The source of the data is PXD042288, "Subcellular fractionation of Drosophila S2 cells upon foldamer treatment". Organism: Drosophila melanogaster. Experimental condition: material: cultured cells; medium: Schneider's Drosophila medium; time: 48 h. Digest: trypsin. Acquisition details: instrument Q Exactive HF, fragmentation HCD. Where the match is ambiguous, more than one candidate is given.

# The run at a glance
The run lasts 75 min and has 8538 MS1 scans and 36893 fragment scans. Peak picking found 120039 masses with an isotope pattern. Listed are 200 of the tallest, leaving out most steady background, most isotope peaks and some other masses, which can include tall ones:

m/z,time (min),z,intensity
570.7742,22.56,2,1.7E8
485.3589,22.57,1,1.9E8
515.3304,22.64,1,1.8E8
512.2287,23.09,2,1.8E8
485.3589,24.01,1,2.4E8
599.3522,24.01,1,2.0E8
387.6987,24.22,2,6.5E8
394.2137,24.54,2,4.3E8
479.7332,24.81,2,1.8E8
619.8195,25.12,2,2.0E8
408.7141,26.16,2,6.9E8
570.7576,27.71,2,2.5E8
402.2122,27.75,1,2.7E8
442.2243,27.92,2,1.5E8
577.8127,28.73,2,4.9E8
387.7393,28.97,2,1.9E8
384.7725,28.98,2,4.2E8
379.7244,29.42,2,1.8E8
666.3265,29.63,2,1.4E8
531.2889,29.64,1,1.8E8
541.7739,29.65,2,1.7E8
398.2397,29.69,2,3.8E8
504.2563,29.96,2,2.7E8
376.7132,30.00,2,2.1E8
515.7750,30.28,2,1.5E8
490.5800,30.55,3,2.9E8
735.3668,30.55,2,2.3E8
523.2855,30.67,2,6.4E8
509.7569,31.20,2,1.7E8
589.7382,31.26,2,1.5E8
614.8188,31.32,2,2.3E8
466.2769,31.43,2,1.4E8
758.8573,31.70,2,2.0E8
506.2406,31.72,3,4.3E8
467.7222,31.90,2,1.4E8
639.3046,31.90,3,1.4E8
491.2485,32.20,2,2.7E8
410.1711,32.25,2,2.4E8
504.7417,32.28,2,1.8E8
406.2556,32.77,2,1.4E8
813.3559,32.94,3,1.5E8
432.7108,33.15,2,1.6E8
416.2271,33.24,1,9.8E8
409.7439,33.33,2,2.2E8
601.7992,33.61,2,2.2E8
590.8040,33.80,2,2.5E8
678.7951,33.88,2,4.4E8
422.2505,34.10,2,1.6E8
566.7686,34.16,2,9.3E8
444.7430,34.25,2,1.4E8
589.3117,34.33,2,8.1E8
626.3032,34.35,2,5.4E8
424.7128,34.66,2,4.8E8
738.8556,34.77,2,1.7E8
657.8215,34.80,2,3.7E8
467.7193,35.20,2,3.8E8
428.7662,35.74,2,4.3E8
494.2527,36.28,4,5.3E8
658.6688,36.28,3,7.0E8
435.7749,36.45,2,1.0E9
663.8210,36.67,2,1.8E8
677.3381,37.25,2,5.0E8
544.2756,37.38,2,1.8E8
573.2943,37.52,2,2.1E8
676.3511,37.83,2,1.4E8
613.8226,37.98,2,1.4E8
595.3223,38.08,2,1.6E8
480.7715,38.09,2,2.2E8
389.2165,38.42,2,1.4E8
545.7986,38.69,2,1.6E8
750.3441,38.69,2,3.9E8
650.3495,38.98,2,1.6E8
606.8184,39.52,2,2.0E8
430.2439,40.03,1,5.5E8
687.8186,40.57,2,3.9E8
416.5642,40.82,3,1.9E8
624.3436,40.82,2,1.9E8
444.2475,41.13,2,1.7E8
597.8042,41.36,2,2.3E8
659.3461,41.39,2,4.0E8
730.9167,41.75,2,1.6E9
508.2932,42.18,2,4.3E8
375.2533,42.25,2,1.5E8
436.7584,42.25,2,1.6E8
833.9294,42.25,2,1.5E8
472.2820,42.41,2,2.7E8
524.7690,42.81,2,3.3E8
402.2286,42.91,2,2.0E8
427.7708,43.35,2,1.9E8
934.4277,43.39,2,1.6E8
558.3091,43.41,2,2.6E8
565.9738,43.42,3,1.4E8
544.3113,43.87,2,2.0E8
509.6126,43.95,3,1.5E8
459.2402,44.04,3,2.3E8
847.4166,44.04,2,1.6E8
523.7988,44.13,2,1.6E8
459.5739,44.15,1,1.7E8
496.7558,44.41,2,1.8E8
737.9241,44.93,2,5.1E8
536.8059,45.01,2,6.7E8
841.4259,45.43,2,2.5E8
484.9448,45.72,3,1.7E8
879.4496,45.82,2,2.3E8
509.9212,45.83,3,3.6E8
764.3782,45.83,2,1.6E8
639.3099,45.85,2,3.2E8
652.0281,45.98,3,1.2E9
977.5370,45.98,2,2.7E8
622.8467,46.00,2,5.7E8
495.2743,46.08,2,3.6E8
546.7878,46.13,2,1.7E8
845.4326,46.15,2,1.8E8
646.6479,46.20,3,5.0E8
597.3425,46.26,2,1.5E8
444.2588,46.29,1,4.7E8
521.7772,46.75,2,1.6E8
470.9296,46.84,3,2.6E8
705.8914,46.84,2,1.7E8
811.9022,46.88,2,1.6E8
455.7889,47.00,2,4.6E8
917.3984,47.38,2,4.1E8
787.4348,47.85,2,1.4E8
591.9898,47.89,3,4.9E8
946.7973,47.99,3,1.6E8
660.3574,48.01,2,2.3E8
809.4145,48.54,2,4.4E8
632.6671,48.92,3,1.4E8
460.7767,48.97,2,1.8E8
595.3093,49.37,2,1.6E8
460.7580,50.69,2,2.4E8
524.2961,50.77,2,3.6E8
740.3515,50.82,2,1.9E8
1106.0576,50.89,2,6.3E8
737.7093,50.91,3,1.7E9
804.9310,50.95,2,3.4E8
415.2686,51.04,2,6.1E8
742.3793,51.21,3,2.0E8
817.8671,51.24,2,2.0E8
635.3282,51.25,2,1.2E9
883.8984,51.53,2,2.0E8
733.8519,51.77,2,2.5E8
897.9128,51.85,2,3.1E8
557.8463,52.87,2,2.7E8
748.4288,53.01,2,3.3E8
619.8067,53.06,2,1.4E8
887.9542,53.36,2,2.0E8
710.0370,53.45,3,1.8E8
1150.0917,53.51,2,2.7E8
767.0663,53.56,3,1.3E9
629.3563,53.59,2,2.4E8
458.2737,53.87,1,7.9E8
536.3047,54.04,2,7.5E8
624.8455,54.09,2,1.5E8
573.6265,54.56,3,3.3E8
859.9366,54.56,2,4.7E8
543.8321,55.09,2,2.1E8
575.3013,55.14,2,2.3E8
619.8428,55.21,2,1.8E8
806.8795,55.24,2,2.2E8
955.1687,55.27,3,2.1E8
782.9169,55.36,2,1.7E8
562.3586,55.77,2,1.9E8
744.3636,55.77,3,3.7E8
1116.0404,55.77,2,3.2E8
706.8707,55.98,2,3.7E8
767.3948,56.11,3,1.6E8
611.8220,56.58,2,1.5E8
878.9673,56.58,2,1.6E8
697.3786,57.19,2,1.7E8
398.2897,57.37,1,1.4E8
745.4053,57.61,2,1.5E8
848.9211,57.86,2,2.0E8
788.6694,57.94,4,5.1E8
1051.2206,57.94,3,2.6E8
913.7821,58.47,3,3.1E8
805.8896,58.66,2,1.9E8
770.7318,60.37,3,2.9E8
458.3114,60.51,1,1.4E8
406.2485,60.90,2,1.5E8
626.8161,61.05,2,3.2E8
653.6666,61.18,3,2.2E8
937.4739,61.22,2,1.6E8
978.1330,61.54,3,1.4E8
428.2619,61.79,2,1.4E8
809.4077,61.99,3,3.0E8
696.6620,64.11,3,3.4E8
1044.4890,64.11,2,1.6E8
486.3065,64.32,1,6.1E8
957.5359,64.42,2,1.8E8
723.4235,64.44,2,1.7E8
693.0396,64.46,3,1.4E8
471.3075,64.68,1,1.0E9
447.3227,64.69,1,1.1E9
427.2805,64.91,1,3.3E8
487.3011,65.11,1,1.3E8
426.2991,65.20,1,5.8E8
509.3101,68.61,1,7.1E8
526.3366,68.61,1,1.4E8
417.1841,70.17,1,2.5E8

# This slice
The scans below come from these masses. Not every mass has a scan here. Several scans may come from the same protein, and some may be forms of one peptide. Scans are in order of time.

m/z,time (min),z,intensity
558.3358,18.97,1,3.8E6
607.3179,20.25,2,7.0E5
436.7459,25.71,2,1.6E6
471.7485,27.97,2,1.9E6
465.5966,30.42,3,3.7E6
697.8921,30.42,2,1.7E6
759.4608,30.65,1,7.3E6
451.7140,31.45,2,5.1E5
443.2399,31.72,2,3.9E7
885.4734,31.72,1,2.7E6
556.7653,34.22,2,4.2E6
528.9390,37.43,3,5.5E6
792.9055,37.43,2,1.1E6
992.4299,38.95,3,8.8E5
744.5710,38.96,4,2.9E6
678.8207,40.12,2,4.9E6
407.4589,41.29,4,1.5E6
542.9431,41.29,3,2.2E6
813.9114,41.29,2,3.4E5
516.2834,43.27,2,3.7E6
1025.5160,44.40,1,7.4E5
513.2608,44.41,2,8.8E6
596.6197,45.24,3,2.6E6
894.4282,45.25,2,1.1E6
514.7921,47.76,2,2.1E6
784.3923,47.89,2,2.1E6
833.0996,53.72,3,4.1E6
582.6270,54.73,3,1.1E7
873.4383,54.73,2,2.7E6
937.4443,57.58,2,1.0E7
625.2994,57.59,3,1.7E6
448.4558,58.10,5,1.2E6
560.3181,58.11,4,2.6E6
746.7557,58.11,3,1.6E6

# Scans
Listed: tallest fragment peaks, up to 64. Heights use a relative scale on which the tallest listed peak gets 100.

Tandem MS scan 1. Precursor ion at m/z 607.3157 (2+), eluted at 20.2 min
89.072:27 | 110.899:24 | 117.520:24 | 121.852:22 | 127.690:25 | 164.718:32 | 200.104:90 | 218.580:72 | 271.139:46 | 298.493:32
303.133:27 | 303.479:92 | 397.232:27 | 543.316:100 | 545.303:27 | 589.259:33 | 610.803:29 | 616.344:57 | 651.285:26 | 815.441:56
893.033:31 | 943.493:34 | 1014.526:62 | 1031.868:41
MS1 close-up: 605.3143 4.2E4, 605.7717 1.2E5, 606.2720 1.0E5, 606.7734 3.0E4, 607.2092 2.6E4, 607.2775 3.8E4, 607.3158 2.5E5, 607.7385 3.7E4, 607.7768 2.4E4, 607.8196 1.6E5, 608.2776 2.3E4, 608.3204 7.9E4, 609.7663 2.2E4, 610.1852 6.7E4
Peptide candidates:
#1 AQAQAQAQAKAQ, 90%
Protein: Glutamate--cysteine ligase (Gclc, Q9W3K5)
Identified fragments:
200.10: b2
271.14: b3
545.30: y5
616.34: y6
815.44: y8
943.49: y9
1014.53: y10

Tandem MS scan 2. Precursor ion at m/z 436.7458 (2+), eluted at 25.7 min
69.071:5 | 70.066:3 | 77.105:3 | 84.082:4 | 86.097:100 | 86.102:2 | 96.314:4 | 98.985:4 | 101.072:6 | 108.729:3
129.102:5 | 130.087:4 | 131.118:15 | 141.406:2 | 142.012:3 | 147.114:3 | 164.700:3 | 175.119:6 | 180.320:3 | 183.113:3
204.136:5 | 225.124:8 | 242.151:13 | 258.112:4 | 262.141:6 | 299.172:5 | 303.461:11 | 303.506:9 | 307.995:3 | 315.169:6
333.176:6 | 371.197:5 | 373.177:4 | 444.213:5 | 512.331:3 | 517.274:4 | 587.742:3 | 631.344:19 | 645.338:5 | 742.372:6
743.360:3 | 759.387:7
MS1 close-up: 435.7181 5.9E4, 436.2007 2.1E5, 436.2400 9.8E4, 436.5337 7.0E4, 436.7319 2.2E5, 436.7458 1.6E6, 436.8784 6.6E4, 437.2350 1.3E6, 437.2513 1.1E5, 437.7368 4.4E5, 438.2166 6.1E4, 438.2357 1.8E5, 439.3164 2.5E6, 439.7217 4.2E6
Peptide candidates:
#1 IQGIQEGK, 99%
Protein: Glutamate--cysteine ligase (Gclc, Q9W3K5)
Identified fragments:
84.08: imm. K-NH3
86.10: imm. L/I
101.07: imm. Q
129.10: y1-H2O
130.09: y1-NH3
147.11: y1
204.14: y2
225.12: b2-NH3
242.15: b2
299.17: b3
315.17: y3-H2O
333.18: y3
371.20: y7-H2O^2
444.21: y4-NH3
631.34: y6
742.37: y7-NH3
759.39: y7

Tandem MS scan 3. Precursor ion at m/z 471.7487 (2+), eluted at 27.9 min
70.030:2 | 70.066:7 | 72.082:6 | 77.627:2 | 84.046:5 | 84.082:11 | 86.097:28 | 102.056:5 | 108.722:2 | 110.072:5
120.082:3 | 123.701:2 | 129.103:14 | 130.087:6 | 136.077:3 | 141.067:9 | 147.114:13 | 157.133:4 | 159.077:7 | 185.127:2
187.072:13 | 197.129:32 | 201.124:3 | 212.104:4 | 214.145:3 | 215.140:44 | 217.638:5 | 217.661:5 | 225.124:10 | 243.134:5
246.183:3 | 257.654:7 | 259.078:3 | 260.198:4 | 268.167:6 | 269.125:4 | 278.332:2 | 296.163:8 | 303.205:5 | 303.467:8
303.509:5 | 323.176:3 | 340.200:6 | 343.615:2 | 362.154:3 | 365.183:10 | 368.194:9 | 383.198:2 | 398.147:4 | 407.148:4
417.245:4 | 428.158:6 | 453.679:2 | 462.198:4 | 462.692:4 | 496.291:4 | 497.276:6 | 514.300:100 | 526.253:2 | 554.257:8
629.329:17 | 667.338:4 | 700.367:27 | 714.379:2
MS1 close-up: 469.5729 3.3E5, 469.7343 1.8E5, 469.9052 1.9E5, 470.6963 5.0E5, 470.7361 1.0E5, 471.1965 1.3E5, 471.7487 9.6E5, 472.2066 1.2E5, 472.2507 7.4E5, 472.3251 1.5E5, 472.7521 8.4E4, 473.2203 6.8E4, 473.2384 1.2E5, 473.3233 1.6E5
Peptide candidates:
#1 ELADPNGVK, 99%
Protein: Glutamate--cysteine ligase (Gclc, Q9W3K5)
Identified fragments:
70.07: imm. P
72.08: imm. V
84.05: imm. E-H2O
84.08: imm. K-NH3
86.10: imm. L/I
102.06: a1
129.10: y1-H2O
130.09: y1-NH3
147.11: y1
159.08: int AD-CO
187.07: int AD
212.10: int PN
215.14: a2
225.12: b2-H2O
243.13: b2
246.18: y2
257.65: y5^2
269.13: int PNG
296.16: b3-H2O
303.21: y3
368.19: int PNGV
417.25: y4
497.28: y5-NH3
514.30: y5
526.25: b5
629.33: y6
700.37: y7

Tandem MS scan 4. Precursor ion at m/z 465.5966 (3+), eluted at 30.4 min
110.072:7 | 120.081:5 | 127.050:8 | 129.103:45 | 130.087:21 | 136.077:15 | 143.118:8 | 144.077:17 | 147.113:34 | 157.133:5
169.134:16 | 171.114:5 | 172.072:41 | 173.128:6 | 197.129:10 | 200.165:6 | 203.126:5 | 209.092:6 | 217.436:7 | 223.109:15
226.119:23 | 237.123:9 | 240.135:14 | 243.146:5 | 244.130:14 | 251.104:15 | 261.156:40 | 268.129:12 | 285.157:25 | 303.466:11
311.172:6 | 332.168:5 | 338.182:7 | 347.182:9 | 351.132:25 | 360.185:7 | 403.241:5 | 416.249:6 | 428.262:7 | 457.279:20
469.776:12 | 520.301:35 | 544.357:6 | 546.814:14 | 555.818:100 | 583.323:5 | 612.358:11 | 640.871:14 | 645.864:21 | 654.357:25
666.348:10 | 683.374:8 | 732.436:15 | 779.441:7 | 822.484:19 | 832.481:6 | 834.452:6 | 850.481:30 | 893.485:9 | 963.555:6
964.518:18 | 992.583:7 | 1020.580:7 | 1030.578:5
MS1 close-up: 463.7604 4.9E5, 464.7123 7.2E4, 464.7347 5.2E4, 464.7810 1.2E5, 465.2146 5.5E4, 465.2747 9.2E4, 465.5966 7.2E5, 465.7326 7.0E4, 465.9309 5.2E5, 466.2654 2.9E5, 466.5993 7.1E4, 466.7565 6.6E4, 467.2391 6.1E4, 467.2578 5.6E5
Peptide candidates:
#1 NGLATVRPEPVNK, 99%
Protein: Malic enzyme (Men, Q9NIW2)
Identified fragments:
129.10: y1-H2O
130.09: y1-NH3
143.12: int GL-CO
144.08: a2
147.11: y1
169.13: int PV-CO
171.11: int GL
172.07: b2
197.13: int PV
243.15: y2-H2O
244.13: y2-NH3
261.16: y2
268.13: b3-NH3
285.16: b3
311.17: int PVN
338.18: b4-H2O
428.26: int ATVR
457.28: y4
469.78: y8^2
520.30: y9^2
546.81: y10-H2O^2
555.82: y10^2
612.36: y11^2
640.87: y12^2
666.35: y6-NH3
683.37: y6

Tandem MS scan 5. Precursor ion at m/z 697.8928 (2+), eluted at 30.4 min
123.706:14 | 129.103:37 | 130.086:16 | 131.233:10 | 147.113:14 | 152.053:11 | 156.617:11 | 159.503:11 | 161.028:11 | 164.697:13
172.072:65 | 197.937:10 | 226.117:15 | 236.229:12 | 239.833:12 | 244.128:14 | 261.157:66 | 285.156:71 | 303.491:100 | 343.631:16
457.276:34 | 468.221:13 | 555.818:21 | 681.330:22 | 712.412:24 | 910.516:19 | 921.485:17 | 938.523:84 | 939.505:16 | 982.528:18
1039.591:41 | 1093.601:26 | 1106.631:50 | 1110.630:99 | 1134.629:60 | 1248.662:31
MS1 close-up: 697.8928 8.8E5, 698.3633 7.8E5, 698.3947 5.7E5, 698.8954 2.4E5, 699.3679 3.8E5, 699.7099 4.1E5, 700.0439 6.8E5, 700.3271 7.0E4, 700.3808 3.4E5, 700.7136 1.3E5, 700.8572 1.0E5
The same neutral mass as scan 4, in a different charge state and at about the same time. The peaks in common include that scan's b2, b3, y1, y2, y4 and y10^2.
Peptide candidates:
#1 NGLATVRPEPVNK, 99%
Protein: Malic enzyme (Men, Q9NIW2)
Identified fragments:
129.10: y1-H2O
130.09: y1-NH3
147.11: y1
172.07: b2
244.13: y2-NH3
261.16: y2
285.16: b3
457.28: y4
555.82: y10^2
712.41: b7
921.49: b9-NH3
1039.59: y9
1093.60: y10-NH3
1106.63: a11
1110.63: y10
1134.63: b11
1248.66: b12

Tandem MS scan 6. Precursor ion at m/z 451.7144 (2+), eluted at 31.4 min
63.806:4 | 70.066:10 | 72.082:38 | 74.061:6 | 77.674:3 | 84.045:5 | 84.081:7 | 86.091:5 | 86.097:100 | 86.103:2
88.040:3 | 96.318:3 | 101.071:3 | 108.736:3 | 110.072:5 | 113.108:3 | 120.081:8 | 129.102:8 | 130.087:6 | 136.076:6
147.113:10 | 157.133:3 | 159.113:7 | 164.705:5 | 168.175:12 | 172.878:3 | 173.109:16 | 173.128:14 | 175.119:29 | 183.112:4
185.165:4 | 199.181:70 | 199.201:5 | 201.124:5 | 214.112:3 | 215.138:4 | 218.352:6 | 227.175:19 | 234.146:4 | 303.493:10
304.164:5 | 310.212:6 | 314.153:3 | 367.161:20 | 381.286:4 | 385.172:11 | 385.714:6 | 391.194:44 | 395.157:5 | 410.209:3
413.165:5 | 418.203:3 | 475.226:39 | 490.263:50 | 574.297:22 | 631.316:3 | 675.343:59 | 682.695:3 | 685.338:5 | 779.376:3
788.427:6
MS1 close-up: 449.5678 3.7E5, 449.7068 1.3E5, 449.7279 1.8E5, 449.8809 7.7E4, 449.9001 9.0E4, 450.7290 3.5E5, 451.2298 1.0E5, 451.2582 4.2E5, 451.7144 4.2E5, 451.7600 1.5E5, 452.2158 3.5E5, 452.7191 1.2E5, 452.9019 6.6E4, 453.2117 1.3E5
Peptide candidates:
#1 [Gln->pyro-Glu]-QDSVVSER, 50%
#2 something unlisted, 50%
Protein: Glutamate--cysteine ligase (Gclc, Q9W3K5), if the peptide is right
Identified fragments:
72.08: imm. V
84.05: a1
88.04: imm. D
101.07: imm. Q
175.12: y1
304.16: y2
385.17: a4
391.19: y3
395.16: b4-H2O
413.17: b4
490.26: y4
Further peaks fit a co-eluting peptide: LLTVGQDR (2+, m/z 451.26): b2 227.18, y3 418.20, y4 475.23, y5 574.30, y6 675.34, y7 788.43

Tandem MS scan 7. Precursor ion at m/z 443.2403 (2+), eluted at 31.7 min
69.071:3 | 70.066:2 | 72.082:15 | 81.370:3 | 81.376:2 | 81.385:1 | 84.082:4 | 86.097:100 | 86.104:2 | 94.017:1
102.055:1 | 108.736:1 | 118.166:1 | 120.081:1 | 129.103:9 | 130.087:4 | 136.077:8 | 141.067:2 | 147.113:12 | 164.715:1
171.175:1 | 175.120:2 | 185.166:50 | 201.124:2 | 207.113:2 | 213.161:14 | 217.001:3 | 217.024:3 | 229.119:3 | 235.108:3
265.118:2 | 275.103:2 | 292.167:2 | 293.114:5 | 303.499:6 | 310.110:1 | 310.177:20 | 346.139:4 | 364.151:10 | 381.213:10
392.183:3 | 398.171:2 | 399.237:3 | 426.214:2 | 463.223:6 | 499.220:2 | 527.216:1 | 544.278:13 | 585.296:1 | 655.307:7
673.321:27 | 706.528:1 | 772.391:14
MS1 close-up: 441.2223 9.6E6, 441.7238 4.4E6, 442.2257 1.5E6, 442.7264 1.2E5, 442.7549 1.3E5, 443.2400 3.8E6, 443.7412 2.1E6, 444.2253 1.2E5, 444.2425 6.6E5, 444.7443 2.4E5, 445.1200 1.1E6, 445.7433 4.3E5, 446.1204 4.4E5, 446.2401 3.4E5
Peptide candidates:
#1 IVEYAYK, 99%
Protein: Malic enzyme (Men, Q9NIW2)
Identified fragments:
72.08: imm. V
84.08: imm. K-NH3
86.10: imm. L/I
102.06: imm. E
129.10: y1-H2O
130.09: y1-NH3
136.08: imm. Y
147.11: y1
185.17: a2
201.12: int VE-CO
207.11: int YA-CO
213.16: b2
229.12: int VE
235.11: int YA
265.12: int EY-CO
275.10: int EY-H2O
292.17: y2-H2O
293.11: int EY
310.18: y2
346.14: int EYA-H2O
364.15: int EYA
381.21: y3
392.18: int VEY
398.17: int YAY
463.22: int VEYA
527.22: int EYAY
544.28: y4
655.31: y5-H2O
673.32: y5
772.39: y6

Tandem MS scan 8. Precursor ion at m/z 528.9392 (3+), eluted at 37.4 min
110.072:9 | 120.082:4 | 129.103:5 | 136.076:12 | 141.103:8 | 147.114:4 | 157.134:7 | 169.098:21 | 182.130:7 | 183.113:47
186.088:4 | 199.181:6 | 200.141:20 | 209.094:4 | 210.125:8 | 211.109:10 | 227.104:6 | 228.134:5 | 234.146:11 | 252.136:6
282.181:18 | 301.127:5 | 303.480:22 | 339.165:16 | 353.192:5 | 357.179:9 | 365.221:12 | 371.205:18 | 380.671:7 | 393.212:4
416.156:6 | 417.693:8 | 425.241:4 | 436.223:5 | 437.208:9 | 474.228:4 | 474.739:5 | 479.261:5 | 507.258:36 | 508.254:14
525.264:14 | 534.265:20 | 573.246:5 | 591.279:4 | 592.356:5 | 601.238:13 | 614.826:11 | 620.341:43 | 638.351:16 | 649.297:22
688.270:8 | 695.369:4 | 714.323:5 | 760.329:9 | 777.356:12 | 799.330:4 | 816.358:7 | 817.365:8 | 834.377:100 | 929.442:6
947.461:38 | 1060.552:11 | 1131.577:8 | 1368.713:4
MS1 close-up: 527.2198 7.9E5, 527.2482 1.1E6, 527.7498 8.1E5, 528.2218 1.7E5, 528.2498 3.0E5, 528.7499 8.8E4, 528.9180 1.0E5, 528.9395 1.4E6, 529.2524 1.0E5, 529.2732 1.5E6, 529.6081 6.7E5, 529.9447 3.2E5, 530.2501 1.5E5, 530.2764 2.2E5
Peptide candidates:
#1 QVEPALLGQDYHSK, 99%
Protein: Glutamate--cysteine ligase (Gclc, Q9W3K5)
Identified fragments:
110.07: imm. H
129.10: y1-H2O
136.08: imm. Y
141.10: int PA-CO
147.11: y1
169.10: int PA
186.09: int GQ
200.14: a2
209.09: int EP-H2O
210.13: b2-H2O
211.11: b2-NH3
227.10: int EP
228.13: b2
234.15: y2
282.18: int PAL
339.17: b3-H2O
353.19: y3-H2O
357.18: b3
371.21: y3
380.67: y6-NH3^2
416.16: int DYH
417.69: y7^2
436.22: b4-H2O
437.21: b4-NH3
474.23: y8^2
507.26: b5-H2O
525.26: b5
534.27: y4
614.83: y11^2
620.34: b6-H2O
638.35: b6
649.30: y5
760.33: y6-NH3
777.36: y6
816.36: y7-H2O
834.38: y7
929.44: y8-H2O
947.46: y8
1060.55: y9
1131.58: y10

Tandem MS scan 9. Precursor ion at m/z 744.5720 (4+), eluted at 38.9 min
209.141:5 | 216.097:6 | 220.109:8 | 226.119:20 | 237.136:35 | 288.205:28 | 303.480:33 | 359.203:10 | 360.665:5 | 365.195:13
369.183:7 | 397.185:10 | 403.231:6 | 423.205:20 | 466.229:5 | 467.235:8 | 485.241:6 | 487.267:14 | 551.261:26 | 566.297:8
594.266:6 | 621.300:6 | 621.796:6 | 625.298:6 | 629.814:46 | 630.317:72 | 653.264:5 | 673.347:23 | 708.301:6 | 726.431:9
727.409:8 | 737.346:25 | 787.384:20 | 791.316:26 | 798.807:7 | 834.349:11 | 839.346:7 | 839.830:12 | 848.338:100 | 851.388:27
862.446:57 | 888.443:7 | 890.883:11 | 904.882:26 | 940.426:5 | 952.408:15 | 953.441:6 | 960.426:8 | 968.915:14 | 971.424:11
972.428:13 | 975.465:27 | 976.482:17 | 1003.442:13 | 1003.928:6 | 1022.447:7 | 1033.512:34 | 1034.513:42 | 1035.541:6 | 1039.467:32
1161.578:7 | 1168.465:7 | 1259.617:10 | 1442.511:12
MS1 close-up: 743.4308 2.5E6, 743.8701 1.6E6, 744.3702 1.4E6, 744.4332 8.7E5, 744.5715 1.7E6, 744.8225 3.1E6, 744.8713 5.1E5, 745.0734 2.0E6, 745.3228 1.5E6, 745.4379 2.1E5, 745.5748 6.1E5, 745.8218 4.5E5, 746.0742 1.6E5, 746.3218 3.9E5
Peptide candidates:
#1 VHQNDNEDTDHFENIQSTNWQTM[Oxidation]R, 99%
Protein: Glutamate--cysteine ligase (Gclc, Q9W3K5)
Identified fragments:
209.14: a2
237.14: b2
359.20: y3-CH4SO
360.67: y5-NH3^2
365.20: b3
423.21: y3
485.24: int ENIQ
487.27: y4-CH4SO
551.26: y4
594.27: b5
653.26: b11^2
673.35: y5-CH4SO
708.30: b6
737.35: y5
787.38: y6-CH4SO
791.32: b13^2
839.83: b14-NH3^2
848.34: b14^2
851.39: y6
904.88: b15^2
968.92: b16^2
975.47: y8-CH4SO
1003.44: y16-H2O^2
1022.45: y8-NH3
1039.47: y8
1168.47: b10

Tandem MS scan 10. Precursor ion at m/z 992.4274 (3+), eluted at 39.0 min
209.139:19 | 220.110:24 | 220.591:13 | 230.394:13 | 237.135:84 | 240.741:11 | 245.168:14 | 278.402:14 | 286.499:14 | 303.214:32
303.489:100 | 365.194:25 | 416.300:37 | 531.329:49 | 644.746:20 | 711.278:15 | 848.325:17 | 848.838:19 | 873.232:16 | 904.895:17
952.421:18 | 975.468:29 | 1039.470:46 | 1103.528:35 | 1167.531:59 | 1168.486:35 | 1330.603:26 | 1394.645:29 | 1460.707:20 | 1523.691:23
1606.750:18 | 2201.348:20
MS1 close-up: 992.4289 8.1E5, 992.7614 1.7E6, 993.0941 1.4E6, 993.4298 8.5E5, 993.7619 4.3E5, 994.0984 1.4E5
The same neutral mass as scan 9, in a different charge state and at about the same time. The peaks in common include scan 9's b2, b3, b14^2, b15^2 and y8.
Peptide candidates:
#1 VHQNDNEDTDHFENIQSTNWQTM[Oxidation]R, 90%
Protein: Glutamate--cysteine ligase (Gclc, Q9W3K5)
Identified fragments:
209.14: a2
237.14: b2
365.19: b3
644.75: b11-NH3^2
848.33: b14^2
904.90: b15^2
952.42: y7
975.47: y8-CH4SO
1039.47: y8
1103.53: y9-CH4SO
1167.53: y9
1394.65: y11
1523.69: y12

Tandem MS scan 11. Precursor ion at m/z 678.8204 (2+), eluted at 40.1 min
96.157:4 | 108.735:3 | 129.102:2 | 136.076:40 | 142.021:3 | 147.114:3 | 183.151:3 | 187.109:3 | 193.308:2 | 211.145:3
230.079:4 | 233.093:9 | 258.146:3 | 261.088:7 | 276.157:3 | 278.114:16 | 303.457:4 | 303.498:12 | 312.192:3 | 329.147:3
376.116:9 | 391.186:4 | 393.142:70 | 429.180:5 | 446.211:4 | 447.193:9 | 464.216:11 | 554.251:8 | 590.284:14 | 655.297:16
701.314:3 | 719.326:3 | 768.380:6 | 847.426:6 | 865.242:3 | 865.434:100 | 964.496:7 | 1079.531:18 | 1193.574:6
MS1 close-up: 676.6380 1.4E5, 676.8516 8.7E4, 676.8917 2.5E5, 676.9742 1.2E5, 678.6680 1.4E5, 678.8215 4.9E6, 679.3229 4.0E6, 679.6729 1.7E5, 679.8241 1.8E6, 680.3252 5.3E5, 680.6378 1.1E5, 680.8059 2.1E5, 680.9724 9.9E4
Peptide candidates:
#1 YNDVPLTYDEK, 99%
Protein: Glutamate--cysteine ligase (Gclc, Q9W3K5)
Identified fragments:
129.10: y1-H2O
136.08: imm. Y
147.11: y1
183.15: int PL-CO
211.15: int PL
230.08: int ND
258.15: y2-H2O
261.09: b2-NH3
276.16: y2
278.11: b2
312.19: int PLT
329.15: int NDV
376.12: b3-NH3
391.19: y3
393.14: b3
554.25: y4
590.28: int PLTYD
655.30: y5
719.33: int PLTYDE
768.38: y6
847.43: y7-H2O
865.43: y7
964.50: y8
1079.53: y9
1193.57: y10

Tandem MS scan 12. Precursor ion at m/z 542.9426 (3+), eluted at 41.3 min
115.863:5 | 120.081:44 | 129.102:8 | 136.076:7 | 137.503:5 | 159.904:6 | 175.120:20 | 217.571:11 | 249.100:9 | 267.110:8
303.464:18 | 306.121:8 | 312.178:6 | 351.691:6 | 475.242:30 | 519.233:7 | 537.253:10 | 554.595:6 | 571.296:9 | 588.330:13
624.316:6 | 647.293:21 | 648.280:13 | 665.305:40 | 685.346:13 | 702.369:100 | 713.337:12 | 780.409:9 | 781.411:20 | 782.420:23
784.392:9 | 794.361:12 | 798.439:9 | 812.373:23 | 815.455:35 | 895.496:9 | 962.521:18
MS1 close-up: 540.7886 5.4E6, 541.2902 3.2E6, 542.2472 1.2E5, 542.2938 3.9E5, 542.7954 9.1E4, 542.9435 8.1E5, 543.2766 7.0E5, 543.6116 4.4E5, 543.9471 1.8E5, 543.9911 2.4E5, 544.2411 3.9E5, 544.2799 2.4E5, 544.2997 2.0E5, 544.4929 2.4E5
Peptide candidates:
#1 EHGVNQFINLYHR, 99%
Protein: Glutamate--cysteine ligase (Gclc, Q9W3K5)
Identified fragments:
120.08: imm. F
136.08: imm. Y
175.12: y1
249.10: b2-H2O
267.11: b2
306.12: b3-H2O
312.18: y2
351.69: y5^2
475.24: y3
519.23: b5-H2O
537.25: b5
571.30: y4-NH3
588.33: y4
647.29: b6-H2O
648.28: b6-NH3
665.31: b6
685.35: y5-NH3
702.37: y5
794.36: b7-H2O
798.44: y6-NH3
812.37: b7
815.46: y6
962.52: y7

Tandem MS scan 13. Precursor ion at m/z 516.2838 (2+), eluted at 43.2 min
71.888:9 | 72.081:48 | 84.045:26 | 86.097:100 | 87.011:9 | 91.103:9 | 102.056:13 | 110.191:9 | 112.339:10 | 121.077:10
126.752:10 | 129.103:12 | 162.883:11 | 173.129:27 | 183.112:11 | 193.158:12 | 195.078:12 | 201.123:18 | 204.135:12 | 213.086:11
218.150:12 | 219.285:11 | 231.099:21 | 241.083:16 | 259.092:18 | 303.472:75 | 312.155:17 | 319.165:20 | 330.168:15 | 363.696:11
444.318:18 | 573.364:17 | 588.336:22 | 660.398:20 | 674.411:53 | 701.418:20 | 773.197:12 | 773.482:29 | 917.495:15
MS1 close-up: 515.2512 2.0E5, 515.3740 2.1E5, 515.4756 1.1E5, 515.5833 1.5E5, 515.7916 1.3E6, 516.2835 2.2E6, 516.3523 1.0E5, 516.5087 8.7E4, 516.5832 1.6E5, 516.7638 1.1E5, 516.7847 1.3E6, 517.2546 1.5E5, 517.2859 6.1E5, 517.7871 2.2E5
Peptide candidates:
#1 EEVTELLAK, 99%
Protein: Glutamate--cysteine ligase (Gclc, Q9W3K5)
Identified fragments:
72.08: imm. V
84.05: imm. E-H2O
86.10: imm. L/I
102.06: a1
129.10: y1-H2O
201.12: y2-NH3
218.15: y2
231.10: a2
241.08: b2-H2O
259.09: b2
330.17: a3
444.32: y4
573.36: y5
674.41: y6
773.48: y7

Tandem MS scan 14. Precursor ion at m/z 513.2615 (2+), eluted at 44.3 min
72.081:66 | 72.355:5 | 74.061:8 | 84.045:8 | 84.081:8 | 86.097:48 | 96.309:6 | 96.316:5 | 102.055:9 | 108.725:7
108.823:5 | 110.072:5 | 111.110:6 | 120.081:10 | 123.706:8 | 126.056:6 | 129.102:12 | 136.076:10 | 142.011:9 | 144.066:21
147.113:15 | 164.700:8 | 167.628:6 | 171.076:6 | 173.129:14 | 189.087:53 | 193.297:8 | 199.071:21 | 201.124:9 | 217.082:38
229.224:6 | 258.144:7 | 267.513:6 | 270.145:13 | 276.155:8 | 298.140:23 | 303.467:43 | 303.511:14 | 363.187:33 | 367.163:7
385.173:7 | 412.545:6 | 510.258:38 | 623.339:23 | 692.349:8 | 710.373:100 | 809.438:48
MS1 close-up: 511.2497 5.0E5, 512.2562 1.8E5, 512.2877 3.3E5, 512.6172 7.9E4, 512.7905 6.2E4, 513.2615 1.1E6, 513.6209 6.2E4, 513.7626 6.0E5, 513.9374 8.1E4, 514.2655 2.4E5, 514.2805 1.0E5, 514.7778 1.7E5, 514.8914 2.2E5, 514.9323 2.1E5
Peptide candidates:
#1 DTVSLFSEK, 99%
Protein: Glutamate--cysteine ligase (Gclc, Q9W3K5)
Identified fragments:
72.08: imm. V
74.06: imm. T
84.05: imm. E-H2O
84.08: imm. K-NH3
86.10: imm. L/I
102.06: imm. E
120.08: imm. F
129.10: y1-H2O
147.11: y1
173.13: int TV-CO
189.09: a2
199.07: b2-H2O
201.12: int TV
217.08: b2
258.14: y2-H2O
276.16: y2
298.14: b3-H2O
363.19: y3
385.17: b4-H2O
510.26: y4
623.34: y5
710.37: y6
809.44: y7

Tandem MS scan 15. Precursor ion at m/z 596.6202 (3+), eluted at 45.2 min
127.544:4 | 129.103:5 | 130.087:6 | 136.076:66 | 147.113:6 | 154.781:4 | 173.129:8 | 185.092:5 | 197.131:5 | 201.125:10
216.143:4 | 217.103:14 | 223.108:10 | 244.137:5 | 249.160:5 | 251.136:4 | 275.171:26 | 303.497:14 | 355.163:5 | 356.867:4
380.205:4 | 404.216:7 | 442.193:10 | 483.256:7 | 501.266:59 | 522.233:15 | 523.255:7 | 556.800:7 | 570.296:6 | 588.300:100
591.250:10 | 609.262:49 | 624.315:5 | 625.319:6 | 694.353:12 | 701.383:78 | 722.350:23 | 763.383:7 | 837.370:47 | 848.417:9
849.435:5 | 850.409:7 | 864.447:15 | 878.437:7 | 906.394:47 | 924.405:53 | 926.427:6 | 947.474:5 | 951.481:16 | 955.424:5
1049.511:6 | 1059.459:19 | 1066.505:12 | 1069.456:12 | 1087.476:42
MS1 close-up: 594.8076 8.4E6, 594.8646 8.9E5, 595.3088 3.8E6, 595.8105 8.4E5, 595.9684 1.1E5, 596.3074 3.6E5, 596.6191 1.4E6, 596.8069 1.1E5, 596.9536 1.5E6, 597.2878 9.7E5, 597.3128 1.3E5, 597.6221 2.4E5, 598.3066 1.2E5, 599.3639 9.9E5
Peptide candidates:
#1 SRYDSIDSYLSPEGAK, 99%
Protein: Glutamate--cysteine ligase (Gclc, Q9W3K5)
Identified fragments:
129.10: y1-H2O
130.09: y1-NH3
136.08: imm. Y
147.11: y1
185.09: int SP
201.13: y2-NH3
216.14: a2
244.14: b2
251.14: y5^2
275.17: y3
355.16: int PEGA
404.22: y4
483.26: y5-H2O
501.27: y5
522.23: b4
570.30: y6-H2O
588.30: y6
591.25: b5-H2O
609.26: b5
694.35: a6
701.38: y7
722.35: b6
837.37: b7
864.45: y8
906.39: b8-H2O
924.41: b8
951.48: y9
1066.51: y10
1069.46: b9-H2O
1087.48: b9

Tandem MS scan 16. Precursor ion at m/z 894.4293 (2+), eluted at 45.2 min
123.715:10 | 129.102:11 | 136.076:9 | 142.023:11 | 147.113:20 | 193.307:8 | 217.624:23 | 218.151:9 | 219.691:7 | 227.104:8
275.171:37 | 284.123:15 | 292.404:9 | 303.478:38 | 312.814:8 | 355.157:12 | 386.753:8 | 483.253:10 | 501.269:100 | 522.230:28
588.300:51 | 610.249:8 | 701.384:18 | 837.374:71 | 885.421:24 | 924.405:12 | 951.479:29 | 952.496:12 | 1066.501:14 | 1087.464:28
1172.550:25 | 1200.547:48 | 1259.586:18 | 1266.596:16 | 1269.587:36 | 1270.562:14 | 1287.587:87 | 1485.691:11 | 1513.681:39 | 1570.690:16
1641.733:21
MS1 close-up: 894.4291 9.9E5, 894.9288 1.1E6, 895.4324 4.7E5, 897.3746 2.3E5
Same neutral mass as scan 15, at another charge and at about the same time. The peaks in common include that scan's b9, y1, y3, y5, y6, y7, y9 and y10.
Peptide candidates:
#1 SRYDSIDSYLSPEGAK, 99%
Protein: Glutamate--cysteine ligase (Gclc, Q9W3K5)
Identified fragments:
129.10: y1-H2O
136.08: imm. Y
147.11: y1
218.15: y2
227.10: int PE
275.17: y3
284.12: int PEG
483.25: y5-H2O
501.27: y5
522.23: b4
588.30: y6
701.38: y7
837.37: b7
885.42: precursor-H2O^2
924.41: b8
951.48: y9
1066.50: y10
1087.46: b9
1172.55: a10
1200.55: b10
1259.59: a11
1269.59: b11-H2O
1270.56: b11-NH3
1287.59: b11
1485.69: a13
1513.68: b13
1570.69: b14
1641.73: b15

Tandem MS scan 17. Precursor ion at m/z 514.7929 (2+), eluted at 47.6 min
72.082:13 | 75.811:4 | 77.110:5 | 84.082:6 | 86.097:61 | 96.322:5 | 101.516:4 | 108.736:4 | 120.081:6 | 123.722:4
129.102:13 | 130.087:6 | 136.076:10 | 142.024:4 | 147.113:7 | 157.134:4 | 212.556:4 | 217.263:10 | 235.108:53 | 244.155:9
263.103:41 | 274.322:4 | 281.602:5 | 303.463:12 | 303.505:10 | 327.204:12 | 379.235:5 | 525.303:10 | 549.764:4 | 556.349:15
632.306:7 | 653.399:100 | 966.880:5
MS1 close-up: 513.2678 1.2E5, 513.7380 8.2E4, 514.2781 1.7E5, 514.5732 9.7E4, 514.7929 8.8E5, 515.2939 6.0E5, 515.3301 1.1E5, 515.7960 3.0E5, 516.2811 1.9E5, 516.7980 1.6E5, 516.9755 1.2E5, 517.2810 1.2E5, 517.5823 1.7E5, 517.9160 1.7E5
Peptide candidates:
#1 DFIPPALQK, 95%
Protein: Glutamate--cysteine ligase (Gclc, Q9W3K5)
Identified fragments:
84.08: imm. K-NH3
86.10: imm. L/I
120.08: imm. F
129.10: y1-H2O
130.09: y1-NH3
147.11: y1
235.11: a2
263.10: b2
327.20: y6^2
379.24: int IPPA
556.35: y5
653.40: y6

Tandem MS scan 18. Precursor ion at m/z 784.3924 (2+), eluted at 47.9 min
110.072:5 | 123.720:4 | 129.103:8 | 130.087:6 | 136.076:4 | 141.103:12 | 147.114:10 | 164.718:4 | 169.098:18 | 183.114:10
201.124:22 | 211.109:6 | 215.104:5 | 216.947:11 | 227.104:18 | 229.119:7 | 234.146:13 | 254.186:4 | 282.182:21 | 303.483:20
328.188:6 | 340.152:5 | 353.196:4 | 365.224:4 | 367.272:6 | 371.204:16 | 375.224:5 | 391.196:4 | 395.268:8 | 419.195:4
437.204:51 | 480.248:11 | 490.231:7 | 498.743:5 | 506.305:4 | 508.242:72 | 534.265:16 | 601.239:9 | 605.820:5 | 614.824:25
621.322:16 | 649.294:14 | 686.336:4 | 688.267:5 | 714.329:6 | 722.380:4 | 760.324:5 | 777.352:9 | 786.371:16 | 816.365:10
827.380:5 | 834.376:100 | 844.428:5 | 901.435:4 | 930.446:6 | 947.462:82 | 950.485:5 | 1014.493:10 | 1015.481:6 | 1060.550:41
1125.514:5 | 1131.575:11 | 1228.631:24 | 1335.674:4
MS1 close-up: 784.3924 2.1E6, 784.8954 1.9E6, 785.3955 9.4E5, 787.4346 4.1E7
Compared with scan 8, this peptide measures about 17.03 Da lighter. Recurring here: scan 8's y4, y5, y6, y7, y8, y9, y10 and y11^2. Moved by the same mass: that scan's b2 to 211.11, b3 to 340.15, b5 to 508.24, b6 to 621.32.
Peptide candidates:
#1 [Gln->pyro-Glu]-QVEPALLGQDYHSK, 99%
Protein: Glutamate--cysteine ligase (Gclc, Q9W3K5)
Identified fragments:
110.07: imm. H
129.10: y1-H2O
130.09: y1-NH3
136.08: imm. Y
141.10: int PA-CO
147.11: y1
169.10: int PA
183.11: a2
201.12: int VE-CO
211.11: b2
227.10: int EP
229.12: int VE
234.15: y2
282.18: int PAL
340.15: b3
353.20: y3-H2O
371.20: y3
395.27: int PALL
419.20: b4-H2O
437.20: b4
480.25: a5
490.23: b5-H2O
508.24: b5
534.27: y4
605.82: y11-H2O^2
614.82: y11^2
621.32: b6
649.29: y5
760.32: y6-NH3
777.35: y6
816.37: y7-H2O
834.38: y7
930.45: y8-NH3
947.46: y8
1060.55: y9
1131.58: y10
1228.63: y11

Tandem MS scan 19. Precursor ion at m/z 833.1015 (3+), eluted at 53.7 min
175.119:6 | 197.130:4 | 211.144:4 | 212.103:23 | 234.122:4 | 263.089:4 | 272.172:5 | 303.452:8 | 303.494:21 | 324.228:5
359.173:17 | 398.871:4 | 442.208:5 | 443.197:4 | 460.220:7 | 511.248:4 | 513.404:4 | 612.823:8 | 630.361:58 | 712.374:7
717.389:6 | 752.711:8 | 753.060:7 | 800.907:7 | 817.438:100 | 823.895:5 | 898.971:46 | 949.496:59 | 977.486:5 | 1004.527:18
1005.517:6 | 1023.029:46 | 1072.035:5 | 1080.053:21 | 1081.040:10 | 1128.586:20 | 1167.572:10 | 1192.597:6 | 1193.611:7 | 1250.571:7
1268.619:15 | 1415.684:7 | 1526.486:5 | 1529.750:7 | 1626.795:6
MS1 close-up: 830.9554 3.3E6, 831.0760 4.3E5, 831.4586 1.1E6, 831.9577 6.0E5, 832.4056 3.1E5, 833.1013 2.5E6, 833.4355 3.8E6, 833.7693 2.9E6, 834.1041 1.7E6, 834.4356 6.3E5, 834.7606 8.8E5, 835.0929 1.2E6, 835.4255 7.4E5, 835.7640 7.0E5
Peptide candidates:
#1 LGAPNFTYPLAQPRPEDPLSSAR, 99%
Protein: Glutamate--cysteine ligase (Gclc, Q9W3K5)
Identified fragments:
175.12: y1
211.14: int PL
212.10: int PN
359.17: int PNF
460.22: int PNFT
612.82: y11^2
630.36: y6
712.37: y13^2
817.44: y15^2
898.97: y16^2
949.50: y17^2
1023.03: y18^2
1080.05: y19^2
1128.59: y20^2
1192.60: y22^2

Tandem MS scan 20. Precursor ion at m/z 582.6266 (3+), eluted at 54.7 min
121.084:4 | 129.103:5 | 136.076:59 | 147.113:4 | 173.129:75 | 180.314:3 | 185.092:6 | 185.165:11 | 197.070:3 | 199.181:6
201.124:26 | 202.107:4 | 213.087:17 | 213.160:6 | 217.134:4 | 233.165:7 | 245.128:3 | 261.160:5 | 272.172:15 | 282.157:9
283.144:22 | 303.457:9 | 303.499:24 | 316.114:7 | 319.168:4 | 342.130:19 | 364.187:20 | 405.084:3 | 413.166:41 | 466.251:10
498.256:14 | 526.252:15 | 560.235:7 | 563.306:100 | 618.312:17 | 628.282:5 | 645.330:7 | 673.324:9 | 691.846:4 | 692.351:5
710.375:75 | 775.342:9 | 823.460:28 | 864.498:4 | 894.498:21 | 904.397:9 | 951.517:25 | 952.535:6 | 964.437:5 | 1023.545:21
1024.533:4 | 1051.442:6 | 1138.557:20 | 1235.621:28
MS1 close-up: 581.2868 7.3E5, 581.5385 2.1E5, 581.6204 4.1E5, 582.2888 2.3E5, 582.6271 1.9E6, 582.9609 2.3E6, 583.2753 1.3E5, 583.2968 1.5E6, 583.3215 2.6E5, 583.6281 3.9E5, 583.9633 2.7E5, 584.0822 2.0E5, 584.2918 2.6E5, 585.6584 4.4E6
Peptide candidates:
#1 SLYFPDEAIFPGHPR, 99%
Protein: Glutamate--cysteine ligase (Gclc, Q9W3K5)
Identified fragments:
136.08: imm. Y
173.13: a2
185.09: int PD-CO
201.12: b2
213.09: int PD
217.13: int FP-CO
233.17: int IF-CO
245.13: int FP
261.16: int IF
272.17: y2
282.16: y5^2
316.11: int DEA
342.13: int PDE
364.19: b3
413.17: int PDEA
466.25: y4
526.25: int PDEAI
563.31: y5
618.31: y11^2
673.32: int PDEAIF
691.85: y12^2
692.35: y12^2 isotope
710.38: y6
823.46: y7
894.50: y8
1023.55: y9
1138.56: y10
1235.62: y11

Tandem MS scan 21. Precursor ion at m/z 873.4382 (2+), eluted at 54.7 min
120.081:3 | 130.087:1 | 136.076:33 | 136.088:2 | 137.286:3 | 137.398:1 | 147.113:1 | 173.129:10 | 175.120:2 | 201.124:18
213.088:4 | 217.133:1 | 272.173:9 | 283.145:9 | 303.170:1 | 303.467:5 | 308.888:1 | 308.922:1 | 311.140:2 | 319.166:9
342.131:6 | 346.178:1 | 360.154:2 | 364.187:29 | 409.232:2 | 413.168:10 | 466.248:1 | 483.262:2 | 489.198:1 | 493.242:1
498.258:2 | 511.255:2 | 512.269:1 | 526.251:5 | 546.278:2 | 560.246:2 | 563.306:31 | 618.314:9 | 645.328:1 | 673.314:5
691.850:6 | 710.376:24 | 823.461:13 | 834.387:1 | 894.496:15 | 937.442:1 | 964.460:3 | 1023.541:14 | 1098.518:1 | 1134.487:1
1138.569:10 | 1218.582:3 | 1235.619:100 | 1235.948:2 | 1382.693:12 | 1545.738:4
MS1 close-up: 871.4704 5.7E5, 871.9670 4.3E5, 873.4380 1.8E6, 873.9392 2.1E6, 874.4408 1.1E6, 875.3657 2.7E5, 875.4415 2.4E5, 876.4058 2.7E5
Same neutral mass as scan 20, in a different charge state and at about the same time. The peaks in common include scan 20's y6, y7, y8, y9, y10, y11, y11^2 and y12^2.
Peptide candidates:
#1 SLYFPDEAIFPGHPR, 99%
Protein: Glutamate--cysteine ligase (Gclc, Q9W3K5)
Identified fragments:
120.08: imm. F
136.08: imm. Y
173.13: a2
175.12: y1
201.12: b2
213.09: int PD
272.17: y2
283.15: int YF-CO
311.14: int YF
342.13: int PDE
346.18: b3-H2O
360.15: int FPD
364.19: b3
409.23: y3
413.17: int PDEA
483.26: a4
489.20: int FPDE
493.24: b4-H2O
511.26: b4
512.27: y9^2
526.25: int PDEAI
546.28: y5-NH3
563.31: y5
618.31: y11^2
691.85: y12^2
710.38: y6
823.46: y7
894.50: y8
1023.54: y9
1138.57: y10
1218.58: y11-NH3
1235.62: y11
1382.69: y12
1545.74: y13

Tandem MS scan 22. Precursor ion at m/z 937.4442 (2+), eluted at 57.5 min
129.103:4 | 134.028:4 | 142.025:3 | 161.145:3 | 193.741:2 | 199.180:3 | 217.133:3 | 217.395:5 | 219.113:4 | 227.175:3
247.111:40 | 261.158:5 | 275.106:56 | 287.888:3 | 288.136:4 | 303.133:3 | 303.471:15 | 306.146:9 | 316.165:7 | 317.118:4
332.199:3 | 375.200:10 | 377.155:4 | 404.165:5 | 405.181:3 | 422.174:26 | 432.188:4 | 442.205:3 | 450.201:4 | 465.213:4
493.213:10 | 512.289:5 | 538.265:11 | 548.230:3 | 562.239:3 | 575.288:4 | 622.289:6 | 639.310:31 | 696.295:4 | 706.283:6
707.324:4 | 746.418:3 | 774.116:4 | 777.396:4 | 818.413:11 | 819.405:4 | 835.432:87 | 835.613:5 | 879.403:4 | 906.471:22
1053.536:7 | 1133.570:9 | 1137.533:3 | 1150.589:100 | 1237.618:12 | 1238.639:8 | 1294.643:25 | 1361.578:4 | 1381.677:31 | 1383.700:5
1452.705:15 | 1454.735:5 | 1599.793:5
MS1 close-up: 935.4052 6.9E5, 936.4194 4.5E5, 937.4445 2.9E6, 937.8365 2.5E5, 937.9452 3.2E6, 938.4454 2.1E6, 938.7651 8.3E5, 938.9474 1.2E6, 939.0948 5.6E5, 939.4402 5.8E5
Peptide candidates:
#1 C[+58.0055]IFASGSPFAPVTYNNK, 90%
Protein: Malic enzyme (Men, Q9NIW2)
Identified fragments:
129.10: y1-H2O
134.03: a1
219.11: int FA
247.11: a2
261.16: y2
275.11: b2
288.14: int FAS-H2O
306.15: int FAS
316.17: int PFA
332.20: int IFA
375.20: y3
404.17: b3-H2O
422.17: b3
493.21: b4
512.29: int PFAPV
538.27: y4
562.24: b5-H2O
622.29: y5-NH3
639.31: y5
706.28: b7-H2O
818.41: y7-NH3
835.43: y7
906.47: y8
1053.54: y9
1133.57: y10-NH3
1150.59: y10
1237.62: y11
1294.64: y12
1381.68: y13
1452.71: y14
1599.79: y15

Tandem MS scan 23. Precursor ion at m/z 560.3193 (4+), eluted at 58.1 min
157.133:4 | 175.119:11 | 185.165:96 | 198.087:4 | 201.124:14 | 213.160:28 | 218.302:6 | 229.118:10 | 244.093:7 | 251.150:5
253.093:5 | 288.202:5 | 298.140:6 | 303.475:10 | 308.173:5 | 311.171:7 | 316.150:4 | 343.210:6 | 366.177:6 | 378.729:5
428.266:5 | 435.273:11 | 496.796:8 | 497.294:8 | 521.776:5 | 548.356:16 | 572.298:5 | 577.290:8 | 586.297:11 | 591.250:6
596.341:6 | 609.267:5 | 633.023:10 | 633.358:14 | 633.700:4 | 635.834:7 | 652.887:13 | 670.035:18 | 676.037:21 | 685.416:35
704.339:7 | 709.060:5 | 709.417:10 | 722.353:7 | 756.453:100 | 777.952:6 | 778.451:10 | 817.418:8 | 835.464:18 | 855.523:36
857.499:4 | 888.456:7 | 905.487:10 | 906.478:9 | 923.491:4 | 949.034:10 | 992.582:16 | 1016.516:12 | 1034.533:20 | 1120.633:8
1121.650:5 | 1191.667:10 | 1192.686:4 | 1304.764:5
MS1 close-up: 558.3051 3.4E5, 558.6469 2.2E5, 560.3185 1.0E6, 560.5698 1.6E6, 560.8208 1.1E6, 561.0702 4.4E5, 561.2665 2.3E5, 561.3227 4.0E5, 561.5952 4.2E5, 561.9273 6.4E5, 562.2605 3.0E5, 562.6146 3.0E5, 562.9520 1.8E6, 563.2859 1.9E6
Peptide candidates:
#1 LVEGGIDHLLAQHVAHLFIR, 99%
Protein: Glutamate--cysteine ligase (Gclc, Q9W3K5)
Identified fragments:
175.12: y1
185.17: a2
201.12: int VE-CO
213.16: b2
229.12: int VE
244.09: int EGG
251.15: int HL
253.09: int DH
288.20: y2
308.17: int HVA
343.21: y5^2
366.18: int IDH
378.73: y6^2
428.27: y7^2
435.27: y3
496.80: y8^2
497.29: y8^2 isotope
548.36: y4
596.34: y10^2
633.02: y17^3
633.36: y17^3 isotope
652.89: y11^2
676.04: y18^3
685.42: y5
709.06: y19^3
709.42: y12^2
756.45: y6
777.95: y13^2
778.45: y13^2 isotope
835.46: y14^2
855.52: y7
949.03: y17^2
992.58: y8
1120.63: y9
1191.67: y10
1304.76: y11

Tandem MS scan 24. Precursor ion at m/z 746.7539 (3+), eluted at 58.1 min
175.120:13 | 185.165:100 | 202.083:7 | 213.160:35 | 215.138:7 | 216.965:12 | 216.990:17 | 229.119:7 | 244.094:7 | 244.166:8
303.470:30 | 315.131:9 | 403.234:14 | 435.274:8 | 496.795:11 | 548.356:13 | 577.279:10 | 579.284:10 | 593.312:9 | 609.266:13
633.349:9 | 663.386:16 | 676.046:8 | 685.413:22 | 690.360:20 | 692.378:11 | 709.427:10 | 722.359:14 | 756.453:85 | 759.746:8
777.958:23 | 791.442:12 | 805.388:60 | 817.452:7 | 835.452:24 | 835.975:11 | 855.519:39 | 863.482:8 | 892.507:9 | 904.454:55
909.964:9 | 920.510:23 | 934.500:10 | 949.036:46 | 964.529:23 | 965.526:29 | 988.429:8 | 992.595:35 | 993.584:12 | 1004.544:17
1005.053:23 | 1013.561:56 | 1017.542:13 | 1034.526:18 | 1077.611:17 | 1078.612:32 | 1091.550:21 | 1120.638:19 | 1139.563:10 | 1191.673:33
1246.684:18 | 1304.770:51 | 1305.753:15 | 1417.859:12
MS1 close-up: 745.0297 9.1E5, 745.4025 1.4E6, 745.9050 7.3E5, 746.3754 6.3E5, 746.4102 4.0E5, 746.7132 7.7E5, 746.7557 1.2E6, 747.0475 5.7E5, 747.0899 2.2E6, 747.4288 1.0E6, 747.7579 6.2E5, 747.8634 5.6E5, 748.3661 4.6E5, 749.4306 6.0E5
The same neutral mass as scan 23, at another charge and at about the same time. Shared peaks include that scan's y8, y8^2, y9, y10, y11, y12^2, y13^2 and y17^2.
Peptide candidates:
#1 LVEGGIDHLLAQHVAHLFIR, 99%
Protein: Glutamate--cysteine ligase (Gclc, Q9W3K5)
Identified fragments:
175.12: y1
185.17: a2
213.16: b2
229.12: int VE
244.09: int EGG
435.27: y3
496.80: y8^2
548.36: y4
685.41: y5
692.38: b13^2
709.43: y12^2
756.45: y6
777.96: y13^2
855.52: y7
920.51: y16^2
934.50: b9
949.04: y17^2
992.60: y8
1004.54: y18-H2O^2
1005.05: y18-NH3^2
1013.56: y18^2
1120.64: y9
1191.67: y10
1246.68: b12
1304.77: y11
1417.86: y12

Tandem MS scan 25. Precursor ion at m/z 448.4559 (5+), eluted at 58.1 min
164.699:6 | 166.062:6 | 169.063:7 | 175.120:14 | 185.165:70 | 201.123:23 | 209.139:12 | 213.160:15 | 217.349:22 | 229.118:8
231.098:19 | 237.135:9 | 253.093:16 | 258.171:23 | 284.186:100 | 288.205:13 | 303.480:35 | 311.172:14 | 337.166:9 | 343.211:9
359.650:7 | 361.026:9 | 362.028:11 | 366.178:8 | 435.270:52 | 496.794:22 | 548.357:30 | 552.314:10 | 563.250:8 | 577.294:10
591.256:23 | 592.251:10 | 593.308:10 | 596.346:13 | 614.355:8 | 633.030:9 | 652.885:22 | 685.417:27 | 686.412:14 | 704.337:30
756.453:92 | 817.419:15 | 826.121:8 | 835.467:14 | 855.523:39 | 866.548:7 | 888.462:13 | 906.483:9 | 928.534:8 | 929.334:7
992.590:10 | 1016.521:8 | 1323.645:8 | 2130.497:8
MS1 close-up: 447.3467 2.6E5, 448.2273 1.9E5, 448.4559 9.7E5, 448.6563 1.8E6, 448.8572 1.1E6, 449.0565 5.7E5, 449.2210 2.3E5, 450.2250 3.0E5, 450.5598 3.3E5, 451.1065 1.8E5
The same neutral mass as scan 24, in a different charge state and at about the same time. Recurring here: scan 24's y1, y3, y4, y5, y6, y7, y8 and y8^2.
Peptide candidates:
#1 LVEGGIDHLLAQHVAHLFIR, 99%
Protein: Glutamate--cysteine ligase (Gclc, Q9W3K5)
Identified fragments:
175.12: y1
185.17: a2
201.12: int VE-CO
209.14: int HV-CO
213.16: b2
229.12: int VE
237.14: int HV
253.09: int DH
288.21: y2
337.17: int AQH
343.21: y5^2
366.18: int IDH
435.27: y3
496.79: y8^2
548.36: y4
552.31: y9-NH3^2
596.35: y10^2
633.03: y17^3
652.89: y11^2
685.42: y5
756.45: y6
835.47: y14^2
855.52: y7
992.59: y8

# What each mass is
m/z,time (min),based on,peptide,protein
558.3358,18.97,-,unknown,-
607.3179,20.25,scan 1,AQAQAQAQAKAQ,Gclc
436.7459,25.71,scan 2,IQGIQEGK,Gclc
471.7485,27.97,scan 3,ELADPNGVK,Gclc
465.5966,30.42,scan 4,NGLATVRPEPVNK,Men
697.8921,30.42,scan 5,NGLATVRPEPVNK,Men
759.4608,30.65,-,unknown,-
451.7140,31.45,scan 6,[Gln->pyro-Glu]-QDSVVSER (only a guess),"Gclc, if the peptide is right"
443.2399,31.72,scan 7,IVEYAYK,Men
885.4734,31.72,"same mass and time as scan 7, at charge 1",IVEYAYK,Men
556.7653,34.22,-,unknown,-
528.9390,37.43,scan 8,QVEPALLGQDYHSK,Gclc
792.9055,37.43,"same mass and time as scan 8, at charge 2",QVEPALLGQDYHSK,Gclc
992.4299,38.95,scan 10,VHQNDNEDTDHFENIQSTNWQTM[Oxidation]R,Gclc
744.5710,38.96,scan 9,VHQNDNEDTDHFENIQSTNWQTM[Oxidation]R,Gclc
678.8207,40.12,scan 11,YNDVPLTYDEK,Gclc
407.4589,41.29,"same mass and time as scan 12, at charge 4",EHGVNQFINLYHR,Gclc
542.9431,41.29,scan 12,EHGVNQFINLYHR,Gclc
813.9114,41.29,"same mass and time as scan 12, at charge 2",EHGVNQFINLYHR,Gclc
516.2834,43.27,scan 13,EEVTELLAK,Gclc
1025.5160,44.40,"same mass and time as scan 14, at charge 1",DTVSLFSEK,Gclc
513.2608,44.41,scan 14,DTVSLFSEK,Gclc
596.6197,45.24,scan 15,SRYDSIDSYLSPEGAK,Gclc
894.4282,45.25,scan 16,SRYDSIDSYLSPEGAK,Gclc
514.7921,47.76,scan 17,DFIPPALQK,Gclc
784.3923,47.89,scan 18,[Gln->pyro-Glu]-QVEPALLGQDYHSK,Gclc
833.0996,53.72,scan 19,LGAPNFTYPLAQPRPEDPLSSAR,Gclc
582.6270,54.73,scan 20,SLYFPDEAIFPGHPR,Gclc
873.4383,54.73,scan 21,SLYFPDEAIFPGHPR,Gclc
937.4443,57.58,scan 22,C[+58.0055]IFASGSPFAPVTYNNK,Men
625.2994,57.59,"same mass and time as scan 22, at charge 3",C[+58.0055]IFASGSPFAPVTYNNK,Men
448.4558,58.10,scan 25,LVEGGIDHLLAQHVAHLFIR,Gclc
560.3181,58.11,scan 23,LVEGGIDHLLAQHVAHLFIR,Gclc
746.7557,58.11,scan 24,LVEGGIDHLLAQHVAHLFIR,Gclc

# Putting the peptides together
- Scans 1, 2, 3, 8, 9, 10, 11, 12, 13, 14, 15, 16, 17, 18, 19, 20, 21, 23, 24 and 25: 14 peptides of Glutamate--cysteine ligase (Gclc, Q9W3K5). These scans cover residues 24-36, 82-90, 129-137, 150-187, 321-347, 352-404, 494-505, 672-693 and 698-706 of its 717 residues. Scan 6 may belong here too.
- Scans 4, 5, 7 and 22: 3 peptides of Malic enzyme (Men, Q9NIW2). These scans cover residues 633-649 and 721-740 of its 763 residues.